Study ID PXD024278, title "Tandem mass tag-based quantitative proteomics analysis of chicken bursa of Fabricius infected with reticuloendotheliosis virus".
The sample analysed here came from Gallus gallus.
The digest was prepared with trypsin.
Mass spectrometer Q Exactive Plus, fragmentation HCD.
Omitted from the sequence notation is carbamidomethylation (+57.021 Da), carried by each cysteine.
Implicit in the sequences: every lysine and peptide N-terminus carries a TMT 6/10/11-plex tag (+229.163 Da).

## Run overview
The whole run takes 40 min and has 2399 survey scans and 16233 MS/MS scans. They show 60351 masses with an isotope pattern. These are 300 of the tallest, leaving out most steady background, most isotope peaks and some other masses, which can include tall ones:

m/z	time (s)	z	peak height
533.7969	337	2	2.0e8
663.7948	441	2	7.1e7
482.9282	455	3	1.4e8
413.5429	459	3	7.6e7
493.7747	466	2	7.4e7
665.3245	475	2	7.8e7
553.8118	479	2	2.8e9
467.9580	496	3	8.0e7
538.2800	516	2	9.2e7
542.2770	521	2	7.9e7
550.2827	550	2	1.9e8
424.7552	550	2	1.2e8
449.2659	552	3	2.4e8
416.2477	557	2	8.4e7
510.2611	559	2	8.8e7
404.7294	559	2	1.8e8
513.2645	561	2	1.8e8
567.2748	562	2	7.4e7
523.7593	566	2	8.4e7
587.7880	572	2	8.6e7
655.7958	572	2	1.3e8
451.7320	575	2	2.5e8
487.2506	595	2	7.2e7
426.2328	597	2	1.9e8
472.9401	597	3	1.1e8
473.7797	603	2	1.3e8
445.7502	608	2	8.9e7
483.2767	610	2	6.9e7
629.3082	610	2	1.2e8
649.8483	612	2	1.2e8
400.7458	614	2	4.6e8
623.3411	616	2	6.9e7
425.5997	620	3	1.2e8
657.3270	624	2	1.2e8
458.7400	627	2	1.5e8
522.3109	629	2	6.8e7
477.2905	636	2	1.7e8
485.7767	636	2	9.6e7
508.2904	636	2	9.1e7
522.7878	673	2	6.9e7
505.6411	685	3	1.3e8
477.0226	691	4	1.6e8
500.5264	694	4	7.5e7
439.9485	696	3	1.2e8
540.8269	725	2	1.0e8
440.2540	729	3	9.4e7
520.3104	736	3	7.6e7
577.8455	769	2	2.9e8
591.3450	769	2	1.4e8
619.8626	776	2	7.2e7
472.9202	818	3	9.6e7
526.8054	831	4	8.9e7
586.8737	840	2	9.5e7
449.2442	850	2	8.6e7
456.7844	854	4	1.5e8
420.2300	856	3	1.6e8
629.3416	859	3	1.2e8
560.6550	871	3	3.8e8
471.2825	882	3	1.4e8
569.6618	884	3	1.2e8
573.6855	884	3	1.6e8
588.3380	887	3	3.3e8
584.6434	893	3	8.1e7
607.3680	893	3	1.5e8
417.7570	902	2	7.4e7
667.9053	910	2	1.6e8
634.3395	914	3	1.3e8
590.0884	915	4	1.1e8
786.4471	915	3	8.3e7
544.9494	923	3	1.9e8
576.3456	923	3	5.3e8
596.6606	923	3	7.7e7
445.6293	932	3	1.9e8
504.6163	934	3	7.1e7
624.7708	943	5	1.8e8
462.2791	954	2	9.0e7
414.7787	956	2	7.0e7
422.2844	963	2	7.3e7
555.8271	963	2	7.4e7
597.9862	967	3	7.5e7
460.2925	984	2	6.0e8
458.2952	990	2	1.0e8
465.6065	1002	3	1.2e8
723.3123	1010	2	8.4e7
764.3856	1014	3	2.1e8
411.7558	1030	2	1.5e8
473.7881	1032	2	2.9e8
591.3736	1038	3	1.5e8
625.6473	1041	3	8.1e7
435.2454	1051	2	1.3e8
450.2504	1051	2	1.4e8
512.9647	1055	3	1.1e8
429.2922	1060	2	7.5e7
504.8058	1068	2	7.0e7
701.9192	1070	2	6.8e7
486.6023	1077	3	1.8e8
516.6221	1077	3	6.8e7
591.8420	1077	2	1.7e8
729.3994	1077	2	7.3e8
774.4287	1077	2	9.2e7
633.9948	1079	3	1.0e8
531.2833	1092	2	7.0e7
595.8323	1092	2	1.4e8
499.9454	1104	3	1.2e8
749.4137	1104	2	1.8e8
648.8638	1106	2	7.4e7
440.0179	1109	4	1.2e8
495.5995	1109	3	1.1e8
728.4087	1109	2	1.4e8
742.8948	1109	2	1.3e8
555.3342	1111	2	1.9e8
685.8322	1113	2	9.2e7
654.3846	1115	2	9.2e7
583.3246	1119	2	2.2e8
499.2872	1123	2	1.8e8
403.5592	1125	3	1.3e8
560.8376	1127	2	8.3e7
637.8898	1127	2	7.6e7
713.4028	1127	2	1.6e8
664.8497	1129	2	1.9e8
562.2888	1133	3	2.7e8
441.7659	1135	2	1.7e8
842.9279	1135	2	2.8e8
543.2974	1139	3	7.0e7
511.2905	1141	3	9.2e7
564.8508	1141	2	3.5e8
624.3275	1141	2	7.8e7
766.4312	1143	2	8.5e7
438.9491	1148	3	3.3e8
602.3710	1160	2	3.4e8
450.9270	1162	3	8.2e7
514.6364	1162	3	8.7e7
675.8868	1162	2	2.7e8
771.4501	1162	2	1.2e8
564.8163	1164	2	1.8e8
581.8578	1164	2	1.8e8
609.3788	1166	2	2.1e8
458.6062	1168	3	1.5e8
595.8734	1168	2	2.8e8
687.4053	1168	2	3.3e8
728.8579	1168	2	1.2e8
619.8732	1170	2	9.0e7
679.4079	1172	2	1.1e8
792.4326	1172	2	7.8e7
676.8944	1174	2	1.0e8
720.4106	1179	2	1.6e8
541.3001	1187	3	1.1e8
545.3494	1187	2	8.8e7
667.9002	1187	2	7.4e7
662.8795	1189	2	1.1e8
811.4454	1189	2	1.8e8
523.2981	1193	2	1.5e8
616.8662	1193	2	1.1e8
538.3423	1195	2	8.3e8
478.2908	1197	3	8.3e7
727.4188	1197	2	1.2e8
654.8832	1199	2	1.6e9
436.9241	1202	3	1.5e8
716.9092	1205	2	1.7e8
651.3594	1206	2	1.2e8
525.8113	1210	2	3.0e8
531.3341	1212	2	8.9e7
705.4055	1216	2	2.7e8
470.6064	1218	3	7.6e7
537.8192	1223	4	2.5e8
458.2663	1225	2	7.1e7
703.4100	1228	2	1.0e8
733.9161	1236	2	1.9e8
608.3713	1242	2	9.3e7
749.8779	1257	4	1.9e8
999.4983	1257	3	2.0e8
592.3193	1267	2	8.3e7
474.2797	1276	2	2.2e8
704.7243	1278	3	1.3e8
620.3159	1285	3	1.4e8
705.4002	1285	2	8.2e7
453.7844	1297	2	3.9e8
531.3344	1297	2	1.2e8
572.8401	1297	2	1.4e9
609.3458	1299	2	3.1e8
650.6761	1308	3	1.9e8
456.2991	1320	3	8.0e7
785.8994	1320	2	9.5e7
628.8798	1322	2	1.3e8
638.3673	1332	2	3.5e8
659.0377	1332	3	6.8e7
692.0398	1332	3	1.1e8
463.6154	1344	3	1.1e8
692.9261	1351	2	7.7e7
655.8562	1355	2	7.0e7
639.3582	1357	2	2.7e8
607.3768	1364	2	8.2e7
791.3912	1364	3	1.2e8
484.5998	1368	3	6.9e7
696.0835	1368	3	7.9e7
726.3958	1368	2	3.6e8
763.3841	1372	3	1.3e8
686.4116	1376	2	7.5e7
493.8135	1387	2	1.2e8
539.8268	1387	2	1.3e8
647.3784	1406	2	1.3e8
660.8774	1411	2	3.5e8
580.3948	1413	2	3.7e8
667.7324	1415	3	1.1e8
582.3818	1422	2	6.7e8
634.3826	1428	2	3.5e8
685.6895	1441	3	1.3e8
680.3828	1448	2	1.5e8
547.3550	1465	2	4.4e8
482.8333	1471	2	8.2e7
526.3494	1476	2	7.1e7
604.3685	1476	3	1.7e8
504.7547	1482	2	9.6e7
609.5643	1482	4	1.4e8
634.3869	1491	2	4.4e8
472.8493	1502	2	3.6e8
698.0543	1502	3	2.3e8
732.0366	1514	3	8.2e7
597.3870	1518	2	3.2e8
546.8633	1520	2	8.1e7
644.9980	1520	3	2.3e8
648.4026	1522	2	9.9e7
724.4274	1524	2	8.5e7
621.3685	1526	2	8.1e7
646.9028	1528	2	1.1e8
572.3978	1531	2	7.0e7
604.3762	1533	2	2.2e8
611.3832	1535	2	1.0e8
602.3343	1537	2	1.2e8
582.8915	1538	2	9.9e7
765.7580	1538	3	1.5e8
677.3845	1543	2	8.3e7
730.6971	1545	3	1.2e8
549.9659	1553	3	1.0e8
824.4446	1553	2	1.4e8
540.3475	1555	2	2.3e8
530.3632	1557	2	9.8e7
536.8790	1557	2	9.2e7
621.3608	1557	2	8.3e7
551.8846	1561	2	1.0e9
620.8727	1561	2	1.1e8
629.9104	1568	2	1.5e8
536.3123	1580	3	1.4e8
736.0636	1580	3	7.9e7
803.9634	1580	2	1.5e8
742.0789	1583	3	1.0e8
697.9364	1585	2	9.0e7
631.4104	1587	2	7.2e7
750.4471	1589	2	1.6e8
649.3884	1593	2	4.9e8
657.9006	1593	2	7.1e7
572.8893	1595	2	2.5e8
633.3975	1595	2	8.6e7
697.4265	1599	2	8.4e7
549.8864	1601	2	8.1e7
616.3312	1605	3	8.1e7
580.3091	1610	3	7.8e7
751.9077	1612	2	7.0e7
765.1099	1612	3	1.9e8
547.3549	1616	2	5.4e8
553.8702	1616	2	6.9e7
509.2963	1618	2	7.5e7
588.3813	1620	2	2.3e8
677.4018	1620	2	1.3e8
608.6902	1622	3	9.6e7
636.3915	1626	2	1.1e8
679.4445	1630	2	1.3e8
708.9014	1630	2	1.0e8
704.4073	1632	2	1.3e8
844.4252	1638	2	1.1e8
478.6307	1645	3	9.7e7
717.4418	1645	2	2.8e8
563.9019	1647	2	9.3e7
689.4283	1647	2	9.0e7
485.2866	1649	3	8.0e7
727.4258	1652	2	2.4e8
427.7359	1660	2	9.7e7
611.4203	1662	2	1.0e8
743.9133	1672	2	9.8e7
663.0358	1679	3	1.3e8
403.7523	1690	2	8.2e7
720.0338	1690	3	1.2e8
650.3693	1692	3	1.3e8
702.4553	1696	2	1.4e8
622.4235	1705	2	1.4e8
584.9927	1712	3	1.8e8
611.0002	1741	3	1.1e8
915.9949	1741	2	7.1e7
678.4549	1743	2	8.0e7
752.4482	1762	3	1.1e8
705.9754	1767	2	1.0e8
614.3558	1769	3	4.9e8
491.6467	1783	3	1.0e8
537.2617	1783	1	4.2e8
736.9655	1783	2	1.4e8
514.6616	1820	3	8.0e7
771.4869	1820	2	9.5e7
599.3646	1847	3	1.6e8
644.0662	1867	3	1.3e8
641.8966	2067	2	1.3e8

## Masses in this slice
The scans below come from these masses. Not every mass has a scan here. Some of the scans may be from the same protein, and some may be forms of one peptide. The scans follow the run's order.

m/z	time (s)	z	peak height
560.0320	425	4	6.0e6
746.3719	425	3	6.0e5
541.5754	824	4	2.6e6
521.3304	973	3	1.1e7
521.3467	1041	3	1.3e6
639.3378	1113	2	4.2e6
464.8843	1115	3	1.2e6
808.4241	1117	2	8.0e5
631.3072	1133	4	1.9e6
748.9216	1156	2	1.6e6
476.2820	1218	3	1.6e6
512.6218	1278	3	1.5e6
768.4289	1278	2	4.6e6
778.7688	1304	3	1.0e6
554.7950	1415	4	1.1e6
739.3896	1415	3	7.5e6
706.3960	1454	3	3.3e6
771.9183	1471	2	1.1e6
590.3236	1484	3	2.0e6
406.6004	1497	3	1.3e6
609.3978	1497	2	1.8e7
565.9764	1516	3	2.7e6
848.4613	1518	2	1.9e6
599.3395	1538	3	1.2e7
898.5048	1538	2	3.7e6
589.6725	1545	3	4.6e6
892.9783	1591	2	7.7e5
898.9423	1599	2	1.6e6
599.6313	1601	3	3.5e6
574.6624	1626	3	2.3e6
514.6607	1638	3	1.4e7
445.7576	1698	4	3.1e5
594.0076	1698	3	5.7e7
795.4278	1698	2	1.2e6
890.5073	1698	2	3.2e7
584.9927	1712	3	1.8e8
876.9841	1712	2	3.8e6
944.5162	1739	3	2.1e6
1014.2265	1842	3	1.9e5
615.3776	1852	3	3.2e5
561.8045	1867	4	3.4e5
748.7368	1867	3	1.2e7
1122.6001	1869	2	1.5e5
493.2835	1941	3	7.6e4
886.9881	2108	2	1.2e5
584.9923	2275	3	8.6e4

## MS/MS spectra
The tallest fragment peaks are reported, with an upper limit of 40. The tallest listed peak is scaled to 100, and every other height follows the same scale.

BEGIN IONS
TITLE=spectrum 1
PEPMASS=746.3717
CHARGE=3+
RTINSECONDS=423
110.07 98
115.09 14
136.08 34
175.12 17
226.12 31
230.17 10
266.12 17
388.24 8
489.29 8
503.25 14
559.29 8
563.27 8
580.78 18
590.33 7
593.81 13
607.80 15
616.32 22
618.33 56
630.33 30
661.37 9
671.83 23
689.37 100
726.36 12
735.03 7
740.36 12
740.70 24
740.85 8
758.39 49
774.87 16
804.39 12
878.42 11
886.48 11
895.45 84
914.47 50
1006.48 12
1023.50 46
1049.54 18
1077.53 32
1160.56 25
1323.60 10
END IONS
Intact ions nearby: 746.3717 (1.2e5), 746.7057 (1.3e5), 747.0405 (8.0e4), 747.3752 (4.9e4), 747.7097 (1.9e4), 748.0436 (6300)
Fragment assignments:
175.12 → y1+
559.29 → y4+
630.33 → y5+
758.39 → y6+
895.45 → y7+
1023.50 → y8+
1160.56 → y9+
580.78 → y9++
726.36 → y11++
774.87 → y12++
388.24 → b2+
489.29 → b3+
618.33 → b4+
689.37 → b5+
914.47 → b7+
1077.53 → b8+
607.80 → b9++
671.83 → b10++
740.36 → b11++
804.39 → b12++
878.42 → y7-NH3+
1006.48 → y8-NH3+
590.33 → a4+
661.37 → a5+
886.48 → a7+
1049.54 → a8+
740.70 → parent-NH3+++
226.12 → PQ internal
266.12 → HQ internal
110.07 → immonium H
136.08 → immonium Y
230.17 → intact tag
First choice: GTTEAPQYHQHQAQQQR
Probability correct: 0.99

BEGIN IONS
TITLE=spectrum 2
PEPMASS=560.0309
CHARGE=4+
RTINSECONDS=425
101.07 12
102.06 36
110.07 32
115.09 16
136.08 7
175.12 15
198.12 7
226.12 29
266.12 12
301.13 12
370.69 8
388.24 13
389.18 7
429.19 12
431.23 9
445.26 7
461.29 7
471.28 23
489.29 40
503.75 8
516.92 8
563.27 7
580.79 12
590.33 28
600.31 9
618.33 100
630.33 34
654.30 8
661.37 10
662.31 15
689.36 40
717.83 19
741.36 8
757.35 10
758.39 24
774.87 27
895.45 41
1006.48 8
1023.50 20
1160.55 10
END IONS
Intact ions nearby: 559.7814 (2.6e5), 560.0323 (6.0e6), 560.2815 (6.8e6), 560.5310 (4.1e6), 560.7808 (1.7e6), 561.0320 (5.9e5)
Same neutral mass as scan 1, in a different charge state and at about the same time. The peaks in common include that scan's y1+, y5+, y6+, y7+, y8+, y9+, y9++ and y12++.
Fragment assignments:
175.12 → y1+
431.23 → y3+
630.33 → y5+
758.39 → y6+
895.45 → y7+
1023.50 → y8+
1160.55 → y9+
580.79 → y9++
662.31 → y10++
774.87 → y12++
516.92 → y12+++
388.24 → b2+
489.29 → b3+
618.33 → b4+
689.36 → b5+
741.36 → y6-NH3+
1006.48 → y8-NH3+
503.75 → y8-NH3++
717.83 → y11-NH3++
471.28 → b3-H2O+
600.31 → b4-H2O+
461.29 → a3+
590.33 → a4+
661.37 → a5+
198.12 → PQ-CO internal
226.12 → PQ internal
266.12 → HQ internal
301.13 → YH internal
389.18 → PQY internal
429.19 → QYH internal
654.30 → PQYHQ internal
101.07 → immonium Q
102.06 → immonium E
110.07 → immonium H
136.08 → immonium Y
First choice: GTTEAPQYHQHQAQQQR
Probability correct: 0.99

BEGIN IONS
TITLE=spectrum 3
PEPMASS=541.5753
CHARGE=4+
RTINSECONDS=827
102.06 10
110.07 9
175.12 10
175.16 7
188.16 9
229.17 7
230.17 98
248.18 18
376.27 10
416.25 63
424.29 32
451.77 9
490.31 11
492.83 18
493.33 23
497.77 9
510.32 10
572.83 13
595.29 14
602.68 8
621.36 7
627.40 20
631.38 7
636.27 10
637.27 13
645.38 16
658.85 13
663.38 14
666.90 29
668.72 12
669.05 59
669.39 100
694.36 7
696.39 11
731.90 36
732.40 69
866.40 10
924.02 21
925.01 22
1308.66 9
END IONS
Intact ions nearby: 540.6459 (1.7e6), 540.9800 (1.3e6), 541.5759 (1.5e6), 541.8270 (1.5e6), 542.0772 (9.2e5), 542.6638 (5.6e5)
Fragment assignments:
376.27 → y1+
490.31 → y2+
424.29 → y3++
510.32 → y5++
631.38 → y7++
666.90 → y8++
416.25 → b3++
451.77 → b4++
572.83 → b6++
658.85 → b8++
102.06 → immonium E
230.17 → intact tag
First choice: EKDALEGDKNK
Probability correct: 0.99

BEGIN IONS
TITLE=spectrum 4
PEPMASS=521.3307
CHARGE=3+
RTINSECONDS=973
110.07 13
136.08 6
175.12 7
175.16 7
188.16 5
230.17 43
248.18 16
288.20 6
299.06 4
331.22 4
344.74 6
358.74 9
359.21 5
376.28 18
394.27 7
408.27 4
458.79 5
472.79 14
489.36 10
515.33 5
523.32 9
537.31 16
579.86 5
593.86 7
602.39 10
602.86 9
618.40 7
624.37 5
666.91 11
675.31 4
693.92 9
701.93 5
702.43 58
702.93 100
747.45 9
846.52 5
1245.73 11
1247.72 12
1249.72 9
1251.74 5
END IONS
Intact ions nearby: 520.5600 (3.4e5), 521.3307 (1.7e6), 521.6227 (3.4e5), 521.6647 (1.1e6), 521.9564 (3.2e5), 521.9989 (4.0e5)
Fragment assignments:
376.28 → y1+
489.36 → y2+
618.40 → y3+
747.45 → y4+
846.52 → y5+
602.39 → y6++
359.21 → b1+
358.74 → b2++
408.27 → b3++
472.79 → b4++
537.31 → b5++
593.86 → b6++
331.22 → a1+
515.33 → parent-H2O+++
230.17 → intact tag
First choice: EKVEELK
Probability correct: 0.99

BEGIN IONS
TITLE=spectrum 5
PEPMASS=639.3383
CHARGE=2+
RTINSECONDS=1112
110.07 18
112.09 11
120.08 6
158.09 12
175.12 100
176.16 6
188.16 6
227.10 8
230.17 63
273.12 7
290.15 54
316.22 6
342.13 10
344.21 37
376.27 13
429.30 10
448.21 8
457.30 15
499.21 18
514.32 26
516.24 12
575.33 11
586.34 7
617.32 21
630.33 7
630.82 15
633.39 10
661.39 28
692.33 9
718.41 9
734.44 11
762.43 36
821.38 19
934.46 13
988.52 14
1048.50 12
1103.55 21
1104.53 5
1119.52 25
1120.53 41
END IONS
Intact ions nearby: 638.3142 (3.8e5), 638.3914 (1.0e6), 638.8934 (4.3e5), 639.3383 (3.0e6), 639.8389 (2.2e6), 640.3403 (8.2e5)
Fragment assignments:
175.12 → y1+
290.15 → y2+
516.24 → y4+
821.38 → y7+
934.46 → y8+
344.21 → b1+
457.30 → b2+
514.32 → b3+
661.39 → b4+
762.43 → b5+
988.52 → b7+
1103.55 → b8+
158.09 → y1-NH3+
273.12 → y2-NH3+
499.21 → y4-NH3+
316.22 → a1+
429.30 → a2+
633.39 → a4+
734.44 → a5+
630.33 → parent-H2O++
630.82 → parent-NH3++
227.10 → PE internal
342.13 → PED internal
112.09 → immonium R-NH3
120.08 → immonium F
230.17 → intact tag
First choice: NLGFTPEDR
Probability correct: 0.99

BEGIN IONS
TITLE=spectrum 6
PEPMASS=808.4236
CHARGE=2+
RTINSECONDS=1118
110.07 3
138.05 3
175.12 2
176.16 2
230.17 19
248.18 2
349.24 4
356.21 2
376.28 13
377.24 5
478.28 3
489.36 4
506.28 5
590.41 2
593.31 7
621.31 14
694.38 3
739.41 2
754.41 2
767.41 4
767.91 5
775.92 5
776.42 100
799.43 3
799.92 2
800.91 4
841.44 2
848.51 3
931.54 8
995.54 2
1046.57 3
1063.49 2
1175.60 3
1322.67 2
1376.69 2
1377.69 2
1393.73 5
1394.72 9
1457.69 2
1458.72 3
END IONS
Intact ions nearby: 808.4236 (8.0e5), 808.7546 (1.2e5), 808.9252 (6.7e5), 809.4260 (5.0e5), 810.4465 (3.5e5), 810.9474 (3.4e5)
Fragment assignments:
376.28 → y1+
489.36 → y2+
590.41 → y3+
848.51 → y6+
995.54 → y7+
377.24 → b1+
506.28 → b2+
621.31 → b3+
931.54 → y7-CH4SO+
1046.57 → y8-CH4SO+
1063.49 → b8-CH4SO+
349.24 → a1+
478.28 → a2+
593.31 → a3+
776.42 → parent-CH4SO++
799.43 → parent-H2O++
799.92 → parent-NH3++
230.17 → intact tag
First choice: FEDM(ox)GSNTLK
Probability correct: 0.99

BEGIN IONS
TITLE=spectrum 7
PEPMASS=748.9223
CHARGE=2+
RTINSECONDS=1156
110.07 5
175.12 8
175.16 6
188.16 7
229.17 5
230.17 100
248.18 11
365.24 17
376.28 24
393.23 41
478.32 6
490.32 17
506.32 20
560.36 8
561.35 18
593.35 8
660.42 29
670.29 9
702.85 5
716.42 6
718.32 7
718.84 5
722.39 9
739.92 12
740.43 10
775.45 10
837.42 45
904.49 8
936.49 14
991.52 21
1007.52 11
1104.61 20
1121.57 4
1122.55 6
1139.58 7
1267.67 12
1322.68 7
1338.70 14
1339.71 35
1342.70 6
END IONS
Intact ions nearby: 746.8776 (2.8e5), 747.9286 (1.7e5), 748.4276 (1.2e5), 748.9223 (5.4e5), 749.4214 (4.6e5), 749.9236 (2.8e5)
Fragment assignments:
376.28 → y1+
490.32 → y2+
561.35 → y3+
660.42 → y4+
775.45 → y5+
904.49 → y6+
991.52 → y7+
1104.61 → y8+
393.23 → b1+
506.32 → b2+
593.35 → b3+
722.39 → b4+
837.42 → b5+
936.49 → b6+
1007.52 → b7+
1121.57 → b8+
365.24 → a1+
478.32 → a2+
739.92 → parent-H2O++
230.17 → intact tag
First choice: YLSEDVANK
Probability correct: 0.99

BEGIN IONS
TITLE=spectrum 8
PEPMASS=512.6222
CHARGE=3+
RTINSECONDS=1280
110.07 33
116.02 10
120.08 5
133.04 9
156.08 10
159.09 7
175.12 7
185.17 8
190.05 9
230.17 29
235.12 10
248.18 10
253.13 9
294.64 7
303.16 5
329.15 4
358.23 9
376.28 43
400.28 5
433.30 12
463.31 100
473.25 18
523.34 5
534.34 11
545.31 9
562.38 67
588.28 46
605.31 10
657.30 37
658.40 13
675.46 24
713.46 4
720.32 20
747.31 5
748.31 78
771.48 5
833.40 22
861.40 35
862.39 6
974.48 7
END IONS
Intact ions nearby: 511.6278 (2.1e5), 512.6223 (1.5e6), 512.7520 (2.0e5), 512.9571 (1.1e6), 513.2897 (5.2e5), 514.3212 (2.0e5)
Fragment assignments:
376.28 → y1+
463.31 → y2+
562.38 → y3+
675.46 → y4+
358.23 → b2+
473.25 → b3+
588.28 → b4+
748.31 → b5+
861.40 → b6+
974.48 → b7+
720.32 → a5+
833.40 → a6+
133.04 → immonium C(cam)
230.17 → intact tag
First choice: GADDCILVSK
Probability correct: 0.99

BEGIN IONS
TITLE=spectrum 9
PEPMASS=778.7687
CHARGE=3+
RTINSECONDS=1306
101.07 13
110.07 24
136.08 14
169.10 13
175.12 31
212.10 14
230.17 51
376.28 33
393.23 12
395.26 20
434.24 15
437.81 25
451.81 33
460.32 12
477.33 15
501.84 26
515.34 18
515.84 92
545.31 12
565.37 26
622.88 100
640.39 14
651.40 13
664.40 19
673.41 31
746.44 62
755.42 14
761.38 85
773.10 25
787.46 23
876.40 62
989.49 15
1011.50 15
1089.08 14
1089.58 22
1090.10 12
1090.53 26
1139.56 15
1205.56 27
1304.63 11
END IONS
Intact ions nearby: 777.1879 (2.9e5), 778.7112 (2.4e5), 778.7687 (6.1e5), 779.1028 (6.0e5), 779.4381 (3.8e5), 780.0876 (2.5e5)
Fragment assignments:
175.12 → y1+
545.31 → y5+
761.38 → y7+
876.40 → y8+
989.49 → y9+
1090.53 → y10+
1205.56 → y11+
1304.63 → y12+
395.26 → b3++
451.81 → b4++
515.84 → b5++
565.37 → b6++
622.88 → b7++
673.41 → b8++
787.46 → b10++
664.40 → b8-H2O++
773.10 → parent-NH3+++
101.07 → immonium Q
230.17 → intact tag
First choice: KTTLQVDTLN(deam)SELAGER
Probability correct: 0.99

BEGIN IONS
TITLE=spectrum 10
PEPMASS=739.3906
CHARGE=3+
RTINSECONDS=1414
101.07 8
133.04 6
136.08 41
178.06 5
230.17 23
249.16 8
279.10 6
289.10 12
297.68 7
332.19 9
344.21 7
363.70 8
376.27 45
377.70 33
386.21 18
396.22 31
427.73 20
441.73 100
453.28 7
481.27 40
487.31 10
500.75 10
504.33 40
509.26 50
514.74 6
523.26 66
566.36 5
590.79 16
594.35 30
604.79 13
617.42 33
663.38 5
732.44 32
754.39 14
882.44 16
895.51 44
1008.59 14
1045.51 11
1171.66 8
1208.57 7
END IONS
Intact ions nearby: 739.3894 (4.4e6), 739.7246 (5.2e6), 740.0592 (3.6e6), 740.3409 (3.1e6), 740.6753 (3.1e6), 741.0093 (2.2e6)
Fragment assignments:
376.27 → y1+
504.33 → y2+
617.42 → y3+
732.44 → y4+
895.51 → y5+
1008.59 → y6+
1171.66 → y7+
344.21 → b1+
481.27 → b2+
594.35 → b3+
297.68 → b3++
754.39 → b4+
377.70 → b4++
882.44 → b5+
441.73 → b5++
1045.51 → b6+
523.26 → b6++
1208.57 → b7+
604.79 → b7++
487.31 → y2-NH3+
514.74 → b6-NH3++
453.28 → a2+
566.36 → a3+
279.10 → YD internal
289.10 → CQ internal
101.07 → immonium Q
133.04 → immonium C(cam)
136.08 → immonium Y
230.17 → intact tag
First choice: NHICQYYIYDLQK
Probability correct: 0.99

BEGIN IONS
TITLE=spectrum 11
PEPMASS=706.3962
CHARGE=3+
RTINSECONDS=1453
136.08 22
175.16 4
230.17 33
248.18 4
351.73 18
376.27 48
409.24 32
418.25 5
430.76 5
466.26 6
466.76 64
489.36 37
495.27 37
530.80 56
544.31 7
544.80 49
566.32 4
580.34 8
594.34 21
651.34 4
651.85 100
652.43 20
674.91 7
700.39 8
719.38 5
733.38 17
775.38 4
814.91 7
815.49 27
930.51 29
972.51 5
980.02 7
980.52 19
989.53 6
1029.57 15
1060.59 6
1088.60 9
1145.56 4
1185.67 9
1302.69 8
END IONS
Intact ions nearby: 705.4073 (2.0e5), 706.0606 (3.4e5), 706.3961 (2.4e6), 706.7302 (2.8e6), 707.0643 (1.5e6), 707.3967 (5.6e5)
Fragment assignments:
376.27 → y1+
489.36 → y2+
652.43 → y3+
815.49 → y4+
930.51 → y5+
1029.57 → y6+
1185.67 → y8+
351.73 → b2++
409.24 → b3++
466.76 → b4++
989.53 → b5+
495.27 → b5++
1088.60 → b6+
544.80 → b6++
594.34 → b7++
1302.69 → b8+
651.85 → b8++
733.38 → b9++
814.91 → b10++
1060.59 → a6+
700.39 → parent-H2O+++
136.08 → immonium Y
230.17 → intact tag
First choice: KDDDGVVDYYLK
Probability correct: 0.99

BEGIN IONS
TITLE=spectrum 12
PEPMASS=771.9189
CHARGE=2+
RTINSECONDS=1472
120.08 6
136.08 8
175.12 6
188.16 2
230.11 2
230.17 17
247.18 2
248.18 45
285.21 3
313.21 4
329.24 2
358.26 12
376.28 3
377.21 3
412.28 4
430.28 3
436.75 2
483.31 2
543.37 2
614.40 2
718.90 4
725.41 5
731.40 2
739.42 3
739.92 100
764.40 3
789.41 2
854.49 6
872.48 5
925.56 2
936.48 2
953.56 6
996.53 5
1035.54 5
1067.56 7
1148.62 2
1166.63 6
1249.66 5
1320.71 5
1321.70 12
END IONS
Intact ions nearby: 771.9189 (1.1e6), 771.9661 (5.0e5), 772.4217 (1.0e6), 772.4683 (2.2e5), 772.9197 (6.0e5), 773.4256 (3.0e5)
Fragment assignments:
175.12 → y1+
996.53 → y9+
1067.56 → y10+
1166.63 → y11+
377.21 → b1+
789.41 → b6+
936.48 → b7+
412.28 → b2-CH4SO+
483.31 → b3-CH4SO+
725.41 → b6-CH4SO+
872.48 → b7-CH4SO+
1035.54 → b8-CH4SO+
1148.62 → b9-CH4SO+
739.92 → parent-CH4SO++
120.08 → immonium F
136.08 → immonium Y
230.17 → intact tag
First choice: M(ox)VAGANFYIVGR
Probability correct: 0.90

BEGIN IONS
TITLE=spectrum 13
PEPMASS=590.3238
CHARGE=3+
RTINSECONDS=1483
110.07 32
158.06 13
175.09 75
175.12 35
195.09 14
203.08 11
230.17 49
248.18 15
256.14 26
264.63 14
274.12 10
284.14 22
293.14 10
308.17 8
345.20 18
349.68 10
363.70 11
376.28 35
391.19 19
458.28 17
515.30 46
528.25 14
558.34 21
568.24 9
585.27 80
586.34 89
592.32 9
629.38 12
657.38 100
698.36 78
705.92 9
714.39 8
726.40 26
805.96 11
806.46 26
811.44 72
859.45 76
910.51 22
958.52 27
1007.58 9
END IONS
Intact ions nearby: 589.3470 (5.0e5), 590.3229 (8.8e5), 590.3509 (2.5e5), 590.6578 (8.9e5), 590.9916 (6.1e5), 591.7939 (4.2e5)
Fragment assignments:
175.12 → y1+
391.19 → y3+
528.25 → y4+
264.63 → y4++
585.27 → y5+
293.14 → y5++
698.36 → y6+
349.68 → y6++
811.44 → y7+
910.51 → y8+
345.20 → b1+
458.28 → b2+
515.30 → b3+
586.34 → b4+
657.38 → b5+
859.45 → b6+
958.52 → b7+
568.24 → y5-NH3+
284.14 → y5-H2O++
558.34 → a4+
629.38 → a5+
195.09 → GH internal
274.12 → AW(ox) internal
308.17 → LGH internal
110.07 → immonium H
230.17 → intact tag
First choice: DIGAAW(ox)VILGHSER
Probability correct: 0.90

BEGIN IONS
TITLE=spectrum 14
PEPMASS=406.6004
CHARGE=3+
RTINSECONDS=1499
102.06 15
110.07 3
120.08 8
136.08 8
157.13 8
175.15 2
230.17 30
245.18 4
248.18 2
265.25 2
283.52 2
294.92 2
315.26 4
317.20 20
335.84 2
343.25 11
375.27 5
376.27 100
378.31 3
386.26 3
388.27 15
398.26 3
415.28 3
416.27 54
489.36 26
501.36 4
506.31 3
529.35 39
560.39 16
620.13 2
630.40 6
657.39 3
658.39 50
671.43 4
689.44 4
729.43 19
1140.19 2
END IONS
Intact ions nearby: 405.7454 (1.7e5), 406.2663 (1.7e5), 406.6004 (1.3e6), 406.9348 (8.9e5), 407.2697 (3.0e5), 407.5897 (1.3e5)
Fragment assignments:
376.27 → y1+
489.36 → y2+
245.18 → y2++
560.39 → y3+
689.44 → y4+
317.20 → b1+
416.27 → b2+
529.35 → b3+
658.39 → b4+
729.43 → b5+
671.43 → y4-H2O+
398.26 → b2-H2O+
388.27 → a2+
501.36 → a3+
630.40 → a4+
102.06 → immonium E
230.17 → intact tag
First choice: SVLEAIK
Probability correct: 0.99

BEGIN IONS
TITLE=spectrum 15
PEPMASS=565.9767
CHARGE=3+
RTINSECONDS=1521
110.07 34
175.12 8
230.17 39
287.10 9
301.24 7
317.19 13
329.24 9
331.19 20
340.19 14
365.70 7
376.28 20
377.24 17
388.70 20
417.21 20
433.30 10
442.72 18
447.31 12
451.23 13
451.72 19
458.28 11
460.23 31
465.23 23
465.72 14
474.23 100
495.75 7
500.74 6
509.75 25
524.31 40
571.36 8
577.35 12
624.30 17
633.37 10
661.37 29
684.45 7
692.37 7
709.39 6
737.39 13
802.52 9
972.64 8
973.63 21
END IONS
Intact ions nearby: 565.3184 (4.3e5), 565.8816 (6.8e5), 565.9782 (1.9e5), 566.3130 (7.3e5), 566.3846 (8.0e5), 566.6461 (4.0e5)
Fragment assignments:
376.28 → y1+
433.30 → y2+
577.35 → y4+
692.37 → y5+
377.24 → b1+
624.30 → b3+
737.39 → b4+
709.39 → a4+
230.17 → intact tag
First choice: FSCIIGPN(deam)GSGK
Probability correct: 0.90

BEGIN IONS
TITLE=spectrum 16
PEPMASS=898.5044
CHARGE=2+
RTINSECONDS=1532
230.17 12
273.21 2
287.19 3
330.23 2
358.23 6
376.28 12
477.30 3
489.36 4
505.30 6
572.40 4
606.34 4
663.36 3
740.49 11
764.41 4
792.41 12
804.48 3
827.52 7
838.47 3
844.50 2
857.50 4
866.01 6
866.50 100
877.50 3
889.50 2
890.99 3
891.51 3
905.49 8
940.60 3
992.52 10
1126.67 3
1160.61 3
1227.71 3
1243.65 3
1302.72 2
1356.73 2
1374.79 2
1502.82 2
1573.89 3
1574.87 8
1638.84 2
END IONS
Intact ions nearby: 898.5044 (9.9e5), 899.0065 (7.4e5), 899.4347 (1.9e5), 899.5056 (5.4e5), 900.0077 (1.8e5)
Fragment assignments:
376.28 → y1+
489.36 → y2+
804.48 → y5+
891.51 → y6+
287.19 → b1+
358.23 → b2+
505.30 → b3+
606.34 → b4+
663.36 → b5+
792.41 → b6+
905.49 → b7+
992.52 → b8+
1160.61 → b10+
572.40 → y3-CH4SO+
740.49 → y5-CH4SO+
827.52 → y6-CH4SO+
940.60 → y7-CH4SO+
1126.67 → y9-CH4SO+
1227.71 → y10-CH4SO+
1243.65 → b11-CH4SO+
1356.73 → b12-CH4SO+
330.23 → a2+
477.30 → a3+
764.41 → a6+
877.50 → a7+
866.50 → parent-CH4SO++
889.50 → parent-H2O++
230.17 → intact tag
First choice: GAFTGEISPAM(ox)IK
Probability correct: 0.99

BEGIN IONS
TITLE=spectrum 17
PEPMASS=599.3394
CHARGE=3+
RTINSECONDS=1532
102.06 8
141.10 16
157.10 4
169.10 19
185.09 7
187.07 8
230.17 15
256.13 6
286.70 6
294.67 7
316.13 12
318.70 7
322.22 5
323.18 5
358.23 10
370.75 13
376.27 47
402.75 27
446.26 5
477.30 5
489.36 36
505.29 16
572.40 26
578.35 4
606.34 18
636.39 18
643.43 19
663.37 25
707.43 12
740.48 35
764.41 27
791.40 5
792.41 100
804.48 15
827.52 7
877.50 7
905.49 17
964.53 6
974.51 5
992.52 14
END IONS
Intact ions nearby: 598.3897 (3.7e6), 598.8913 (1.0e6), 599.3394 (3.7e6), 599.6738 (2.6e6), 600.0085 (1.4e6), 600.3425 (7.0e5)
The same neutral mass as scan 16, at another charge and at about the same time. Shared peaks include scan 16's b4+, b5+, b6+, b7+, b8+, y1+, y2+ and y5+.
Fragment assignments:
376.27 → y1+
489.36 → y2+
636.39 → y3+
318.70 → y3++
707.43 → y4+
804.48 → y5+
402.75 → y5++
446.26 → y6++
358.23 → b2+
505.29 → b3+
606.34 → b4+
663.37 → b5+
792.41 → b6+
905.49 → b7+
992.52 → b8+
572.40 → y3-CH4SO+
286.70 → y3-CH4SO++
643.43 → y4-CH4SO+
740.48 → y5-CH4SO+
370.75 → y5-CH4SO++
827.52 → y6-CH4SO+
974.51 → b8-H2O+
477.30 → a3+
578.35 → a4+
764.41 → a6+
877.50 → a7+
964.53 → a8+
141.10 → PA-CO internal
157.10 → SP-CO internal
169.10 → PA internal
185.09 → SP internal
187.07 → GE internal
256.13 → SPA internal
316.13 → PAM(ox) internal
102.06 → immonium E
230.17 → intact tag
First choice: GAFTGEISPAM(ox)IK
Probability correct: 0.99

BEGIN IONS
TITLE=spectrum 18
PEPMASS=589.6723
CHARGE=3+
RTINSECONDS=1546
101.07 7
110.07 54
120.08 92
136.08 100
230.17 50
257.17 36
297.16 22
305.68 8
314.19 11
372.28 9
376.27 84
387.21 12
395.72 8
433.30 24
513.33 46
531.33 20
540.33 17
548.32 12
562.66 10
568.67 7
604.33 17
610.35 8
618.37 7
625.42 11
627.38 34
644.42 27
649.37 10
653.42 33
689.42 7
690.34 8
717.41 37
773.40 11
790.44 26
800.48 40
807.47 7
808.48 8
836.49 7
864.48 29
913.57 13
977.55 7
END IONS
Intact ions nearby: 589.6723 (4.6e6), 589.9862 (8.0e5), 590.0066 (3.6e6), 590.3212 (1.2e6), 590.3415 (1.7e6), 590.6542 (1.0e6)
Fragment assignments:
376.27 → y1+
513.33 → y2+
257.17 → y2++
627.38 → y3+
314.19 → y3++
790.44 → y4+
395.72 → y4++
604.33 → b4+
717.41 → b5+
864.48 → b6+
610.35 → y3-NH3+
305.68 → y3-NH3++
387.21 → y4-NH3++
540.33 → b4-CH4SO+
653.42 → b5-CH4SO+
800.48 → b6-CH4SO+
913.57 → b7-CH4SO+
689.42 → a5+
836.49 → a6+
110.07 → immonium H
120.08 → immonium F
136.08 → immonium Y
230.17 → intact tag
First choice: M(ox)IGGLFIYNHK
Probability correct: 0.99

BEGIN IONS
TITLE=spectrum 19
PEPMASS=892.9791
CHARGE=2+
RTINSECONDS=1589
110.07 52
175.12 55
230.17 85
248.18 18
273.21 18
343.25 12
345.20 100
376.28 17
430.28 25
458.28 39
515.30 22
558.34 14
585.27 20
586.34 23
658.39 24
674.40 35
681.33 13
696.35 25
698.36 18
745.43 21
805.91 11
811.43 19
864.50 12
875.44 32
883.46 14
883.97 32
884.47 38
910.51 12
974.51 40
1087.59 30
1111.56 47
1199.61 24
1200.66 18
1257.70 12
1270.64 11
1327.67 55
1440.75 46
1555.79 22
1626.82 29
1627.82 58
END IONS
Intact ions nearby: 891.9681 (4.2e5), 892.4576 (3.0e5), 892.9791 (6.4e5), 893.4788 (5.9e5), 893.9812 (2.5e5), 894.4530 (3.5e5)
Relative to scan 13, this peptide measures about 15.99 Da heavier. The peaks in common include that scan's b2+, b3+, b4+, y1+, y5+, y6+, y7+ and y8+. Moved by the same mass: that scan's b6+ to 875.44, b7+ to 974.51.
Fragment assignments:
175.12 → y1+
585.27 → y5+
698.36 → y6+
811.43 → y7+
910.51 → y8+
1199.61 → y10+
1270.64 → y11+
1327.67 → y12+
1440.75 → y13+
345.20 → b1+
458.28 → b2+
515.30 → b3+
586.34 → b4+
875.44 → b6+
974.51 → b7+
1087.59 → b8+
1200.66 → b9+
1257.70 → b10+
805.91 → b13++
681.33 → y6-NH3+
1111.56 → y9-NH3+
430.28 → a2+
558.34 → a4+
883.97 → parent-H2O++
884.47 → parent-NH3++
110.07 → immonium H
230.17 → intact tag
First choice: DIGAAW(diox)VILGHSER
Probability correct: 0.90

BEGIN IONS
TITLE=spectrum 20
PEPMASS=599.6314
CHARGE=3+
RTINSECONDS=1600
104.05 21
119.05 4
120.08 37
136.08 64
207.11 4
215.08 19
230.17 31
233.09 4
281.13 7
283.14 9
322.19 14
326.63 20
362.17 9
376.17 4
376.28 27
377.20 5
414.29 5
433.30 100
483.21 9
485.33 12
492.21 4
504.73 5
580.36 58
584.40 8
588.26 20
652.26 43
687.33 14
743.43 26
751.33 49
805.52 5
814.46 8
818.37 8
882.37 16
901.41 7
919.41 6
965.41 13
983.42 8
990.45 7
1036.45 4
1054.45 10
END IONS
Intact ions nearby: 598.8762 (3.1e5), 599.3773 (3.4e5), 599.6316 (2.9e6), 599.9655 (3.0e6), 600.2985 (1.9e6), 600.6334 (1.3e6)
Fragment assignments:
376.28 → y1+
433.30 → y2+
580.36 → y3+
743.43 → y4+
814.46 → y5+
377.20 → b1+
652.26 → b3+
751.33 → b4+
882.37 → b5+
983.42 → b6+
1054.45 → b7+
588.26 → b3-CH4SO+
687.33 → b4-CH4SO+
818.37 → b5-CH4SO+
965.41 → b6-H2O+
990.45 → b7-CH4SO+
1036.45 → b7-H2O+
215.08 → MT-H2O internal
233.09 → MT internal
104.05 → immonium M
120.08 → immonium F
136.08 → immonium Y
230.17 → intact tag
First choice: M(ox)CDVMTAYFGK
Probability correct: 0.99

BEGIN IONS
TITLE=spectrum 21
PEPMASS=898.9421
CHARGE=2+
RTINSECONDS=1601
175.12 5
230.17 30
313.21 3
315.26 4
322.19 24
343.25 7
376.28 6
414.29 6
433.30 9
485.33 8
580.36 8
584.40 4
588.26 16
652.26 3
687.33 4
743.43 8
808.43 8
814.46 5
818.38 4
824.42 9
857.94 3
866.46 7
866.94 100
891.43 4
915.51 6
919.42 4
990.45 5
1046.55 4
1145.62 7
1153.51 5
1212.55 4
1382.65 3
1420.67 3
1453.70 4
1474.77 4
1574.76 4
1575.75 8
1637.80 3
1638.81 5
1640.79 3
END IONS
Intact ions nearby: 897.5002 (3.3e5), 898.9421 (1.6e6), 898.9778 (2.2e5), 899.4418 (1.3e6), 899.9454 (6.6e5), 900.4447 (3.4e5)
The same neutral mass as scan 20, in a different charge state and at about the same time. The peaks in common include scan 20's b3+, y1+, y2+, y3+, y4+ and y5+.
Fragment assignments:
376.28 → y1+
433.30 → y2+
580.36 → y3+
743.43 → y4+
814.46 → y5+
915.51 → y6+
1046.55 → y7+
1145.62 → y8+
1420.67 → y10+
652.26 → b3+
588.26 → b3-CH4SO+
687.33 → b4-CH4SO+
818.38 → b5-CH4SO+
919.42 → b6-CH4SO+
990.45 → b7-CH4SO+
1153.51 → b8-CH4SO+
866.94 → parent-CH4SO++
230.17 → intact tag
First choice: M(ox)CDVMTAYFGK
Probability correct: 0.99

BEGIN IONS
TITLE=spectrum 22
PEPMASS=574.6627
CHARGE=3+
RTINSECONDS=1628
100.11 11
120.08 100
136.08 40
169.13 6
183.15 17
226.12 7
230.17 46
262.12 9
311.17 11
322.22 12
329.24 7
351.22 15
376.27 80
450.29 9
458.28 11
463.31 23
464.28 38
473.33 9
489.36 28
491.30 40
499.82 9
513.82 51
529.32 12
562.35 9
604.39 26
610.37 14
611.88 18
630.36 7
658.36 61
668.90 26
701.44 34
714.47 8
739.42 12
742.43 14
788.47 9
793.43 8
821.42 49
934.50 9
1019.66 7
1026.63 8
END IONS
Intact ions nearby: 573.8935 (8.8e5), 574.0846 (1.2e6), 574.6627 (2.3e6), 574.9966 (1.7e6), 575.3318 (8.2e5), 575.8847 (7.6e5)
Fragment assignments: nothing assigned
First choice: no confident match

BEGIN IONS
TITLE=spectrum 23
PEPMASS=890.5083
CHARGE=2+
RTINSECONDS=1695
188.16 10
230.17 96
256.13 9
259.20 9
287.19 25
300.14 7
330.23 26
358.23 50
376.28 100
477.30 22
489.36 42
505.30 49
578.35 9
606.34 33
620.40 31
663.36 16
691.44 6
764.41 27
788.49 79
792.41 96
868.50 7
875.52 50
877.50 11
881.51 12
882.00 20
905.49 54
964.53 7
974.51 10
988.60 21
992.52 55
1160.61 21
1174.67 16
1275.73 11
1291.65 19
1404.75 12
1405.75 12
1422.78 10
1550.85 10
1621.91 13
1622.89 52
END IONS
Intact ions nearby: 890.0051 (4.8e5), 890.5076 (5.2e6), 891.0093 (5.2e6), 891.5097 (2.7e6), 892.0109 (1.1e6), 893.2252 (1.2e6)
Against scan 16, the neutral mass is about 15.99 Da lighter. Shared peaks include that scan's b4+, b5+, b6+, b7+, b8+, b10+, y1+ and y2+. Shifted by that mass: that scan's y5+ to 788.49, y6+ to 875.52.
Fragment assignments:
376.28 → y1+
489.36 → y2+
620.40 → y3+
691.44 → y4+
788.49 → y5+
875.52 → y6+
988.60 → y7+
1174.67 → y9+
1275.73 → y10+
1422.78 → y11+
287.19 → b1+
358.23 → b2+
505.30 → b3+
606.34 → b4+
663.36 → b5+
792.41 → b6+
905.49 → b7+
992.52 → b8+
1160.61 → b10+
1291.65 → b11+
1404.75 → b12+
1405.75 → y11-NH3+
974.51 → b8-H2O+
259.20 → a1+
330.23 → a2+
477.30 → a3+
578.35 → a4+
764.41 → a6+
877.50 → a7+
964.53 → a8+
881.51 → parent-H2O++
256.13 → SPA internal
300.14 → PAM internal
230.17 → intact tag
882.00 → parent-H2O++ iso1
First choice: GAFTGEISPAMIK
Probability correct: 0.99

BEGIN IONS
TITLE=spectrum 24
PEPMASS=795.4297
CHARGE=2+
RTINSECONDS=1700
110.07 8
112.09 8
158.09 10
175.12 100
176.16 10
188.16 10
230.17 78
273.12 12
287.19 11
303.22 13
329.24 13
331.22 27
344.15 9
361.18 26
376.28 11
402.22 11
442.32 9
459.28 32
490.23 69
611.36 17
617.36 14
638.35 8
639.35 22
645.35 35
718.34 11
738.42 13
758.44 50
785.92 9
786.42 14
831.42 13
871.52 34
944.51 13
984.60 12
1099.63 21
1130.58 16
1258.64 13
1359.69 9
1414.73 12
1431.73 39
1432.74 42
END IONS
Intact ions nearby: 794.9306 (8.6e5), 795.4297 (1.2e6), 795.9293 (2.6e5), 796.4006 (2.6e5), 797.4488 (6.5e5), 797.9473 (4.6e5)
Fragment assignments:
175.12 → y1+
361.18 → y3+
490.23 → y4+
718.34 → y6+
831.42 → y7+
944.51 → y8+
1130.58 → y9+
1258.64 → y10+
331.22 → b1+
459.28 → b2+
645.35 → b3+
758.44 → b4+
871.52 → b5+
984.60 → b6+
1099.63 → b7+
1414.73 → b10+
158.09 → y1-NH3+
273.12 → y2-NH3+
344.15 → y3-NH3+
303.22 → a1+
617.36 → a3+
785.92 → parent-H2O++
786.42 → parent-NH3++
112.09 → immonium R-NH3
230.17 → intact tag
First choice: TQWLIIDEADR isolated at M+1
Probability correct: 0.99

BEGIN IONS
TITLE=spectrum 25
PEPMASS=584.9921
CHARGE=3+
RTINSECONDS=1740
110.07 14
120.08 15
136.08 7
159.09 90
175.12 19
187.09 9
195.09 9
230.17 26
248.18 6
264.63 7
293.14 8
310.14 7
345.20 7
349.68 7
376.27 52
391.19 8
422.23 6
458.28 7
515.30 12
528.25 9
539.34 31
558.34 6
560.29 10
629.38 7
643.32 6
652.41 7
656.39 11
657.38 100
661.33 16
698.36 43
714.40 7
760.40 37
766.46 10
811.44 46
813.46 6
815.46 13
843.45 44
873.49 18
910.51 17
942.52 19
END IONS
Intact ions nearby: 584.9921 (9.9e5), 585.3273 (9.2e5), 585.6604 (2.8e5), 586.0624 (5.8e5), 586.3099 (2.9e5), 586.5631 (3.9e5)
Compared with scan 13, this peptide measures about 16.00 Da lighter. The peaks in common include scan 13's y3+, y4+, y4++, y5++, y6+, y6++, y7+ and y8+. Moved by the same mass: scan 13's b6+ to 843.45, b7+ to 942.52.
Fragment assignments:
175.12 → y1+
391.19 → y3+
528.25 → y4+
264.63 → y4++
293.14 → y5++
698.36 → y6+
349.68 → y6++
811.44 → y7+
910.51 → y8+
345.20 → b1+
458.28 → b2+
515.30 → b3+
657.38 → b5+
843.45 → b6+
942.52 → b7+
629.38 → a5+
815.46 → a6+
195.09 → GH internal
110.07 → immonium H
159.09 → immonium W
230.17 → intact tag
First choice: DIGAAWVILGHSER
Probability correct: 0.99
Another precursor seems to contribute: SQDTVLLNLYK (3+), giving y1+ 376.27, y2+ 539.34, b3+ 560.29, b4+ 661.33, b5+ 760.40, y4+ 766.46, b6+ 873.49

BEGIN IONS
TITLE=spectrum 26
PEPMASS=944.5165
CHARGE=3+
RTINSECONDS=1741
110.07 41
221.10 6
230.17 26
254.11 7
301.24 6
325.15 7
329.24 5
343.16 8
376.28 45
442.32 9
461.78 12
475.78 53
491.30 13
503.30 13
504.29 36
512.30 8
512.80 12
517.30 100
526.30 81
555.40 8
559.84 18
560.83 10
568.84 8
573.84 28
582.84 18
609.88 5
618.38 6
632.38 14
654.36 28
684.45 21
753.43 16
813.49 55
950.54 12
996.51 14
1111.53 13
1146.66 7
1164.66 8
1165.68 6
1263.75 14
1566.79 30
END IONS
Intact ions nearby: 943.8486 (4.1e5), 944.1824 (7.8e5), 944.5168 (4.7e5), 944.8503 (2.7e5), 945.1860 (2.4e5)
Fragment assignments:
376.28 → y1+
491.30 → y2+
654.36 → y3+
753.43 → y4+
996.51 → y6+
1111.53 → y7+
1566.79 → y12+
329.24 → b1+
442.32 → b2+
555.40 → b3+
684.45 → b4+
813.49 → b5+
950.54 → b6+
475.78 → b6++
526.30 → b7++
582.84 → b8++
1263.75 → b9+
632.38 → b9++
517.30 → b7-H2O++
1146.66 → b8-H2O+
573.84 → b8-H2O++
301.24 → a1+
343.16 → LDN internal
110.07 → immonium H
230.17 → intact tag
First choice: VLLEEHTLVPSSALDNEVYDK isolated at M+2
Probability correct: 0.99

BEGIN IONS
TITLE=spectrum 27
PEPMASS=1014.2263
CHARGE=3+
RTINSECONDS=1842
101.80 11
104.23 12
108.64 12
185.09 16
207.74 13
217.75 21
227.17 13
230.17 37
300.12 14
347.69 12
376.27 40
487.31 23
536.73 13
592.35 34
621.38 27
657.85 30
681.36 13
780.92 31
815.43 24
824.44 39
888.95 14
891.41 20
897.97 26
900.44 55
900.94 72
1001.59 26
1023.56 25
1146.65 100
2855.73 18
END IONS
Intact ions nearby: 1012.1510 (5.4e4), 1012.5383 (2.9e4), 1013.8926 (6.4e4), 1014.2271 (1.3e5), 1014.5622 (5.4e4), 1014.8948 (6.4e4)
Fragment assignments:
376.27 → y1+
621.38 → y4+
1146.65 → y9+
1001.59 → b5+
780.92 → b10++
824.44 → b11++
897.97 → b12++
815.43 → b11-H2O++
888.95 → b12-H2O++
185.09 → PS internal
227.17 → II internal
300.12 → PSD internal
230.17 → intact tag
First choice: KEDGIPNSFNSFVPSDIISSAK isolated at M+1
Probability correct: 0.90

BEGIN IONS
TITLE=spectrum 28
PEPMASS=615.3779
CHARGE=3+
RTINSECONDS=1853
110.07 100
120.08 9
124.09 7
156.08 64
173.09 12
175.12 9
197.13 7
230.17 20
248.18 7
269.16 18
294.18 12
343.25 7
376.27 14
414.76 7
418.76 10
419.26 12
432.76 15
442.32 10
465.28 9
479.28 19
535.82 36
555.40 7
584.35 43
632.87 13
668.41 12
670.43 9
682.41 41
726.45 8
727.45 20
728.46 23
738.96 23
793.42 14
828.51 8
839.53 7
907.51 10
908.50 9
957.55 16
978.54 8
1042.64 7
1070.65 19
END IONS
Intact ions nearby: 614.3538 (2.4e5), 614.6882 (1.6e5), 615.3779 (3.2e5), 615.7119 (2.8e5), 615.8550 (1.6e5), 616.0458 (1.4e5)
Fragment assignments:
156.08 → y1+
269.16 → y2+
828.51 → b5+
414.76 → b5++
957.55 → b6+
479.28 → b6++
1070.65 → b7+
535.82 → b7++
584.35 → b8++
632.87 → b9++
682.41 → b10++
738.96 → b11++
1042.64 → a7+
197.13 → PV internal
294.18 → PPV internal
110.07 → immonium H
230.17 → intact tag
First choice: RVTLEELPPVLVLH
Probability correct: 0.99

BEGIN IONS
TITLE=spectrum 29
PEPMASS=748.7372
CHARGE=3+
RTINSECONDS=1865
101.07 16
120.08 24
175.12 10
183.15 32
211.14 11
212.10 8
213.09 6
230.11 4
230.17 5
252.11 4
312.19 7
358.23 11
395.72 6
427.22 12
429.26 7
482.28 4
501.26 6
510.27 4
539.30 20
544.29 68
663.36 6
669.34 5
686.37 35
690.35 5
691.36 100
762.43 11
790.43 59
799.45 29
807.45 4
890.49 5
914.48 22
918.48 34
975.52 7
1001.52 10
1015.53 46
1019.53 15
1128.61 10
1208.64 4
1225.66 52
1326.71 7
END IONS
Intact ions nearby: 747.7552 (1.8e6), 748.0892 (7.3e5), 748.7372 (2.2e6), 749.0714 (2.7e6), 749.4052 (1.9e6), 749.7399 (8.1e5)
Fragment assignments:
175.12 → y1+
482.28 → y4+
539.30 → y5+
686.37 → y6+
799.45 → y7+
914.48 → y8+
1015.53 → y9+
1128.61 → y10+
1225.66 → y11+
1326.71 → y12+
358.23 → b1+
429.26 → b2+
544.29 → b3+
691.36 → b4+
790.43 → b5+
918.48 → b6+
1019.53 → b7+
669.34 → y6-NH3+
1208.64 → y11-NH3+
1001.52 → b7-H2O+
663.36 → a4+
762.43 → a5+
890.49 → a6+
183.15 → PI-CO internal
211.14 → PI internal
212.10 → QT-H2O internal
230.11 → QT internal
252.11 → GGH internal
312.19 → TPI internal
427.22 → PITD internal
101.07 → immonium Q
120.08 → immonium F
230.17 → intact tag
First choice: QADFVQTPITDIFGGHIR
Probability correct: 0.99

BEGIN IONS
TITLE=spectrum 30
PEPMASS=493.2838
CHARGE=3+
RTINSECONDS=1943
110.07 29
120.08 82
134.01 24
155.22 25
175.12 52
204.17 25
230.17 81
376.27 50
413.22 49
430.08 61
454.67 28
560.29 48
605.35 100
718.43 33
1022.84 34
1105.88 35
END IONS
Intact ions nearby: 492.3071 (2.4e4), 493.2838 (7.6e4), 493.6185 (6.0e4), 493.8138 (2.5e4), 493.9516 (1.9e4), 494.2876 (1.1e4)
Fragment assignments:
175.12 → y1+
413.22 → y3+
560.29 → y4+
605.35 → b3+
718.43 → b4+
110.07 → immonium H
120.08 → immonium F
230.17 → intact tag
First choice: FLDLSLFTHR
Probability correct: 0.90

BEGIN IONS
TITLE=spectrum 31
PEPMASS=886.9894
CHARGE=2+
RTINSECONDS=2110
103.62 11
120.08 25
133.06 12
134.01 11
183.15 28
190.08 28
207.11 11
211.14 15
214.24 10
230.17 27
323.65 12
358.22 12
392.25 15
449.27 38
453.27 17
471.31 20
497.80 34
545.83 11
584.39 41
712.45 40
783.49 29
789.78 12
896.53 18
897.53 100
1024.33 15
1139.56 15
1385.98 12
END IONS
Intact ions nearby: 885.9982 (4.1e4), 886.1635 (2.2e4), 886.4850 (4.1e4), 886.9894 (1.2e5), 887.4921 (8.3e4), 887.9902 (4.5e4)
Fragment assignments:
133.06 → y1+
190.08 → y2+
358.22 → b1+
471.31 → b2+
584.39 → b3+
712.45 → b4+
783.49 → b5+
897.53 → b6+
183.15 → PI-CO internal
211.14 → PI internal
453.27 → PILE internal
120.08 → immonium F
230.17 → intact tag
First choice: QLLQANPILESFGN
Probability correct: 0.99

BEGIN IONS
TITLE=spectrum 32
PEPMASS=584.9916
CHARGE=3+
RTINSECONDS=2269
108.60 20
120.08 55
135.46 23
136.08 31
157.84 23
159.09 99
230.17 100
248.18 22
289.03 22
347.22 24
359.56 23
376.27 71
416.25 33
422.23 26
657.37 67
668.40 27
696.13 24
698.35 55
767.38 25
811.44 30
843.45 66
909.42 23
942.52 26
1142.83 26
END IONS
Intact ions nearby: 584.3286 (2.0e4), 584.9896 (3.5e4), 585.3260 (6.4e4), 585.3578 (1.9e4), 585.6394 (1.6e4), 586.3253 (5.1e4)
Same precursor as scan 25, but 9 min later. The peaks in common include scan 25's b5+, b6+, b7+, y6+ and y7+.
Fragment assignments:
698.35 → y6+
811.44 → y7+
657.37 → b5+
843.45 → b6+
942.52 → b7+
159.09 → immonium W
230.17 → intact tag
First choice: DIGAAWVILGHSER
Probability correct: 0.90

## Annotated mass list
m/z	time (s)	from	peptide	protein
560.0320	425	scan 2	GTTEAPQYHQHQAQQQR	TBC1D5
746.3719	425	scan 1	GTTEAPQYHQHQAQQQR	TBC1D5
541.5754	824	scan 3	EKDALEGDKNK	SMC4
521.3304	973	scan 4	EKVEELK	SMC4
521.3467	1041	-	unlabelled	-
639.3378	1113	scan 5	NLGFTPEDR	PAPSS1
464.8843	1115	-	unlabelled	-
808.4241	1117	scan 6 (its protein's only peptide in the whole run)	FEDM(ox)GSNTLK	VWA1 (rests on one peptide)
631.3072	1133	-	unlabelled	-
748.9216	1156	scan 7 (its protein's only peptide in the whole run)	YLSEDVANK	UGT8 (rests on one peptide)
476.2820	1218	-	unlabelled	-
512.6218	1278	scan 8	GADDCILVSK	TBC1D5
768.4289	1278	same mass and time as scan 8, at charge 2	GADDCILVSK	TBC1D5
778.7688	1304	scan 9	KTTLQVDTLN(deam)SELAGER	Nonmuscle myosin heavy chain (Q02015)
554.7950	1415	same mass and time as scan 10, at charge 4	NHICQYYIYDLQK	SMC4
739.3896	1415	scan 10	NHICQYYIYDLQK	SMC4
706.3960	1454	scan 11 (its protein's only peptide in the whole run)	KDDDGVVDYYLK	ZBTB7A (rests on one peptide)
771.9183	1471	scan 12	M(ox)VAGANFYIVGR	PAPSS1
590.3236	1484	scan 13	DIGAAW(ox)VILGHSER	TPI1
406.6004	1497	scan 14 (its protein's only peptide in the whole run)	SVLEAIK	PPP6R3 (rests on one peptide)
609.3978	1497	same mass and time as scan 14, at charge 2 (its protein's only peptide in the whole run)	SVLEAIK	PPP6R3 (rests on one peptide)
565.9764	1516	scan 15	FSCIIGPN(deam)GSGK	SMC4
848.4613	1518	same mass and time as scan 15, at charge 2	FSCIIGPN(deam)GSGK	SMC4
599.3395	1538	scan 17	GAFTGEISPAM(ox)IK	TPI1
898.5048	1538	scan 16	GAFTGEISPAM(ox)IK	TPI1
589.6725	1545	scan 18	M(ox)IGGLFIYNHK	AP2M1
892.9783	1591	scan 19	DIGAAW(diox)VILGHSER	TPI1
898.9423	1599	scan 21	M(ox)CDVMTAYFGK	AP2M1
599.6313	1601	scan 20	M(ox)CDVMTAYFGK	AP2M1
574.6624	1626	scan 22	unlabelled	-
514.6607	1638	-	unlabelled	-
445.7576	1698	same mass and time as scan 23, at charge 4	GAFTGEISPAMIK	TPI1
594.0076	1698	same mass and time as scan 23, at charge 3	GAFTGEISPAMIK	TPI1
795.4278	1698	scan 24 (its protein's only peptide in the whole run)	TQWLIIDEADR isolated at M+1	DDX31 (rests on one peptide)
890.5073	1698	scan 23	GAFTGEISPAMIK	TPI1
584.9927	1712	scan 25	DIGAAWVILGHSER	TPI1
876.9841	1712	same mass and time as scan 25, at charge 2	DIGAAWVILGHSER	TPI1
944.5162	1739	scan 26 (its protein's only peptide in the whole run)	VLLEEHTLVPSSALDNEVYDK isolated at M+2	COL18A1 (rests on one peptide)
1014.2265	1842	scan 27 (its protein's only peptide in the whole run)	KEDGIPNSFNSFVPSDIISSAK isolated at M+1	CC2D1B (rests on one peptide)
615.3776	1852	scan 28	RVTLEELPPVLVLH	USP10
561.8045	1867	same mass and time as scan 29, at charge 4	QADFVQTPITDIFGGHIR	USP10
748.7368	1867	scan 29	QADFVQTPITDIFGGHIR	USP10
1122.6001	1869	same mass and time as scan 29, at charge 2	QADFVQTPITDIFGGHIR	USP10
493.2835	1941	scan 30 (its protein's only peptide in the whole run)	FLDLSLFTHR	Monocarboxylate transporter 1 (A0A8V0ZSH6) (rests on one peptide)
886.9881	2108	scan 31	QLLQANPILESFGN	Nonmuscle myosin heavy chain (Q02015)
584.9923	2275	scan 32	DIGAAWVILGHSER	TPI1

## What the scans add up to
- Scans 1, 2 and 8: 2 peptides of TBC1 domain family member 5 (TBC1D5, A0A8V0X5W4). These scans cover residues 531-547 and 745-754 of its 828 residues.
- Scans 3, 4, 10 and 15: 4 peptides of Structural maintenance of chromosomes protein (SMC4, Q8AWB9). These scans cover residues 79-90, 265-275, 291-303 and 394-400 of its 1274 residues.
- Scans 5 and 12: 2 peptides of 3'-phosphoadenosine 5'-phosphosulfate synthase 1 (PAPSS1, A0A8V0XTM2). These scans cover residues 98-106 and 511-522 of its 624 residues.
- Scans 9 and 31: 2 peptides of Nonmuscle myosin heavy chain (Q02015). These scans cover residues 217-230 and 1782-1798 of its 1997 residues.
- Scans 13, 16, 17, 19, 23, 25 and 32: 2 peptides of Triosephosphate isomerase (TPI1, P00940). These scans cover residues 72-98 of its 248 residues.
- Scans 18, 20 and 21: 2 peptides of AP-2 complex subunit mu (AP2M1, Q5ZMP6). These scans cover residues 1-11 and 85-95 of its 433 residues.
- Scans 28 and 29: 2 peptides of Ubiquitin carboxyl-terminal hydrolase 10 (USP10, Q5ZJN4). These scans cover residues 581-598 and 659-672 of its 785 residues.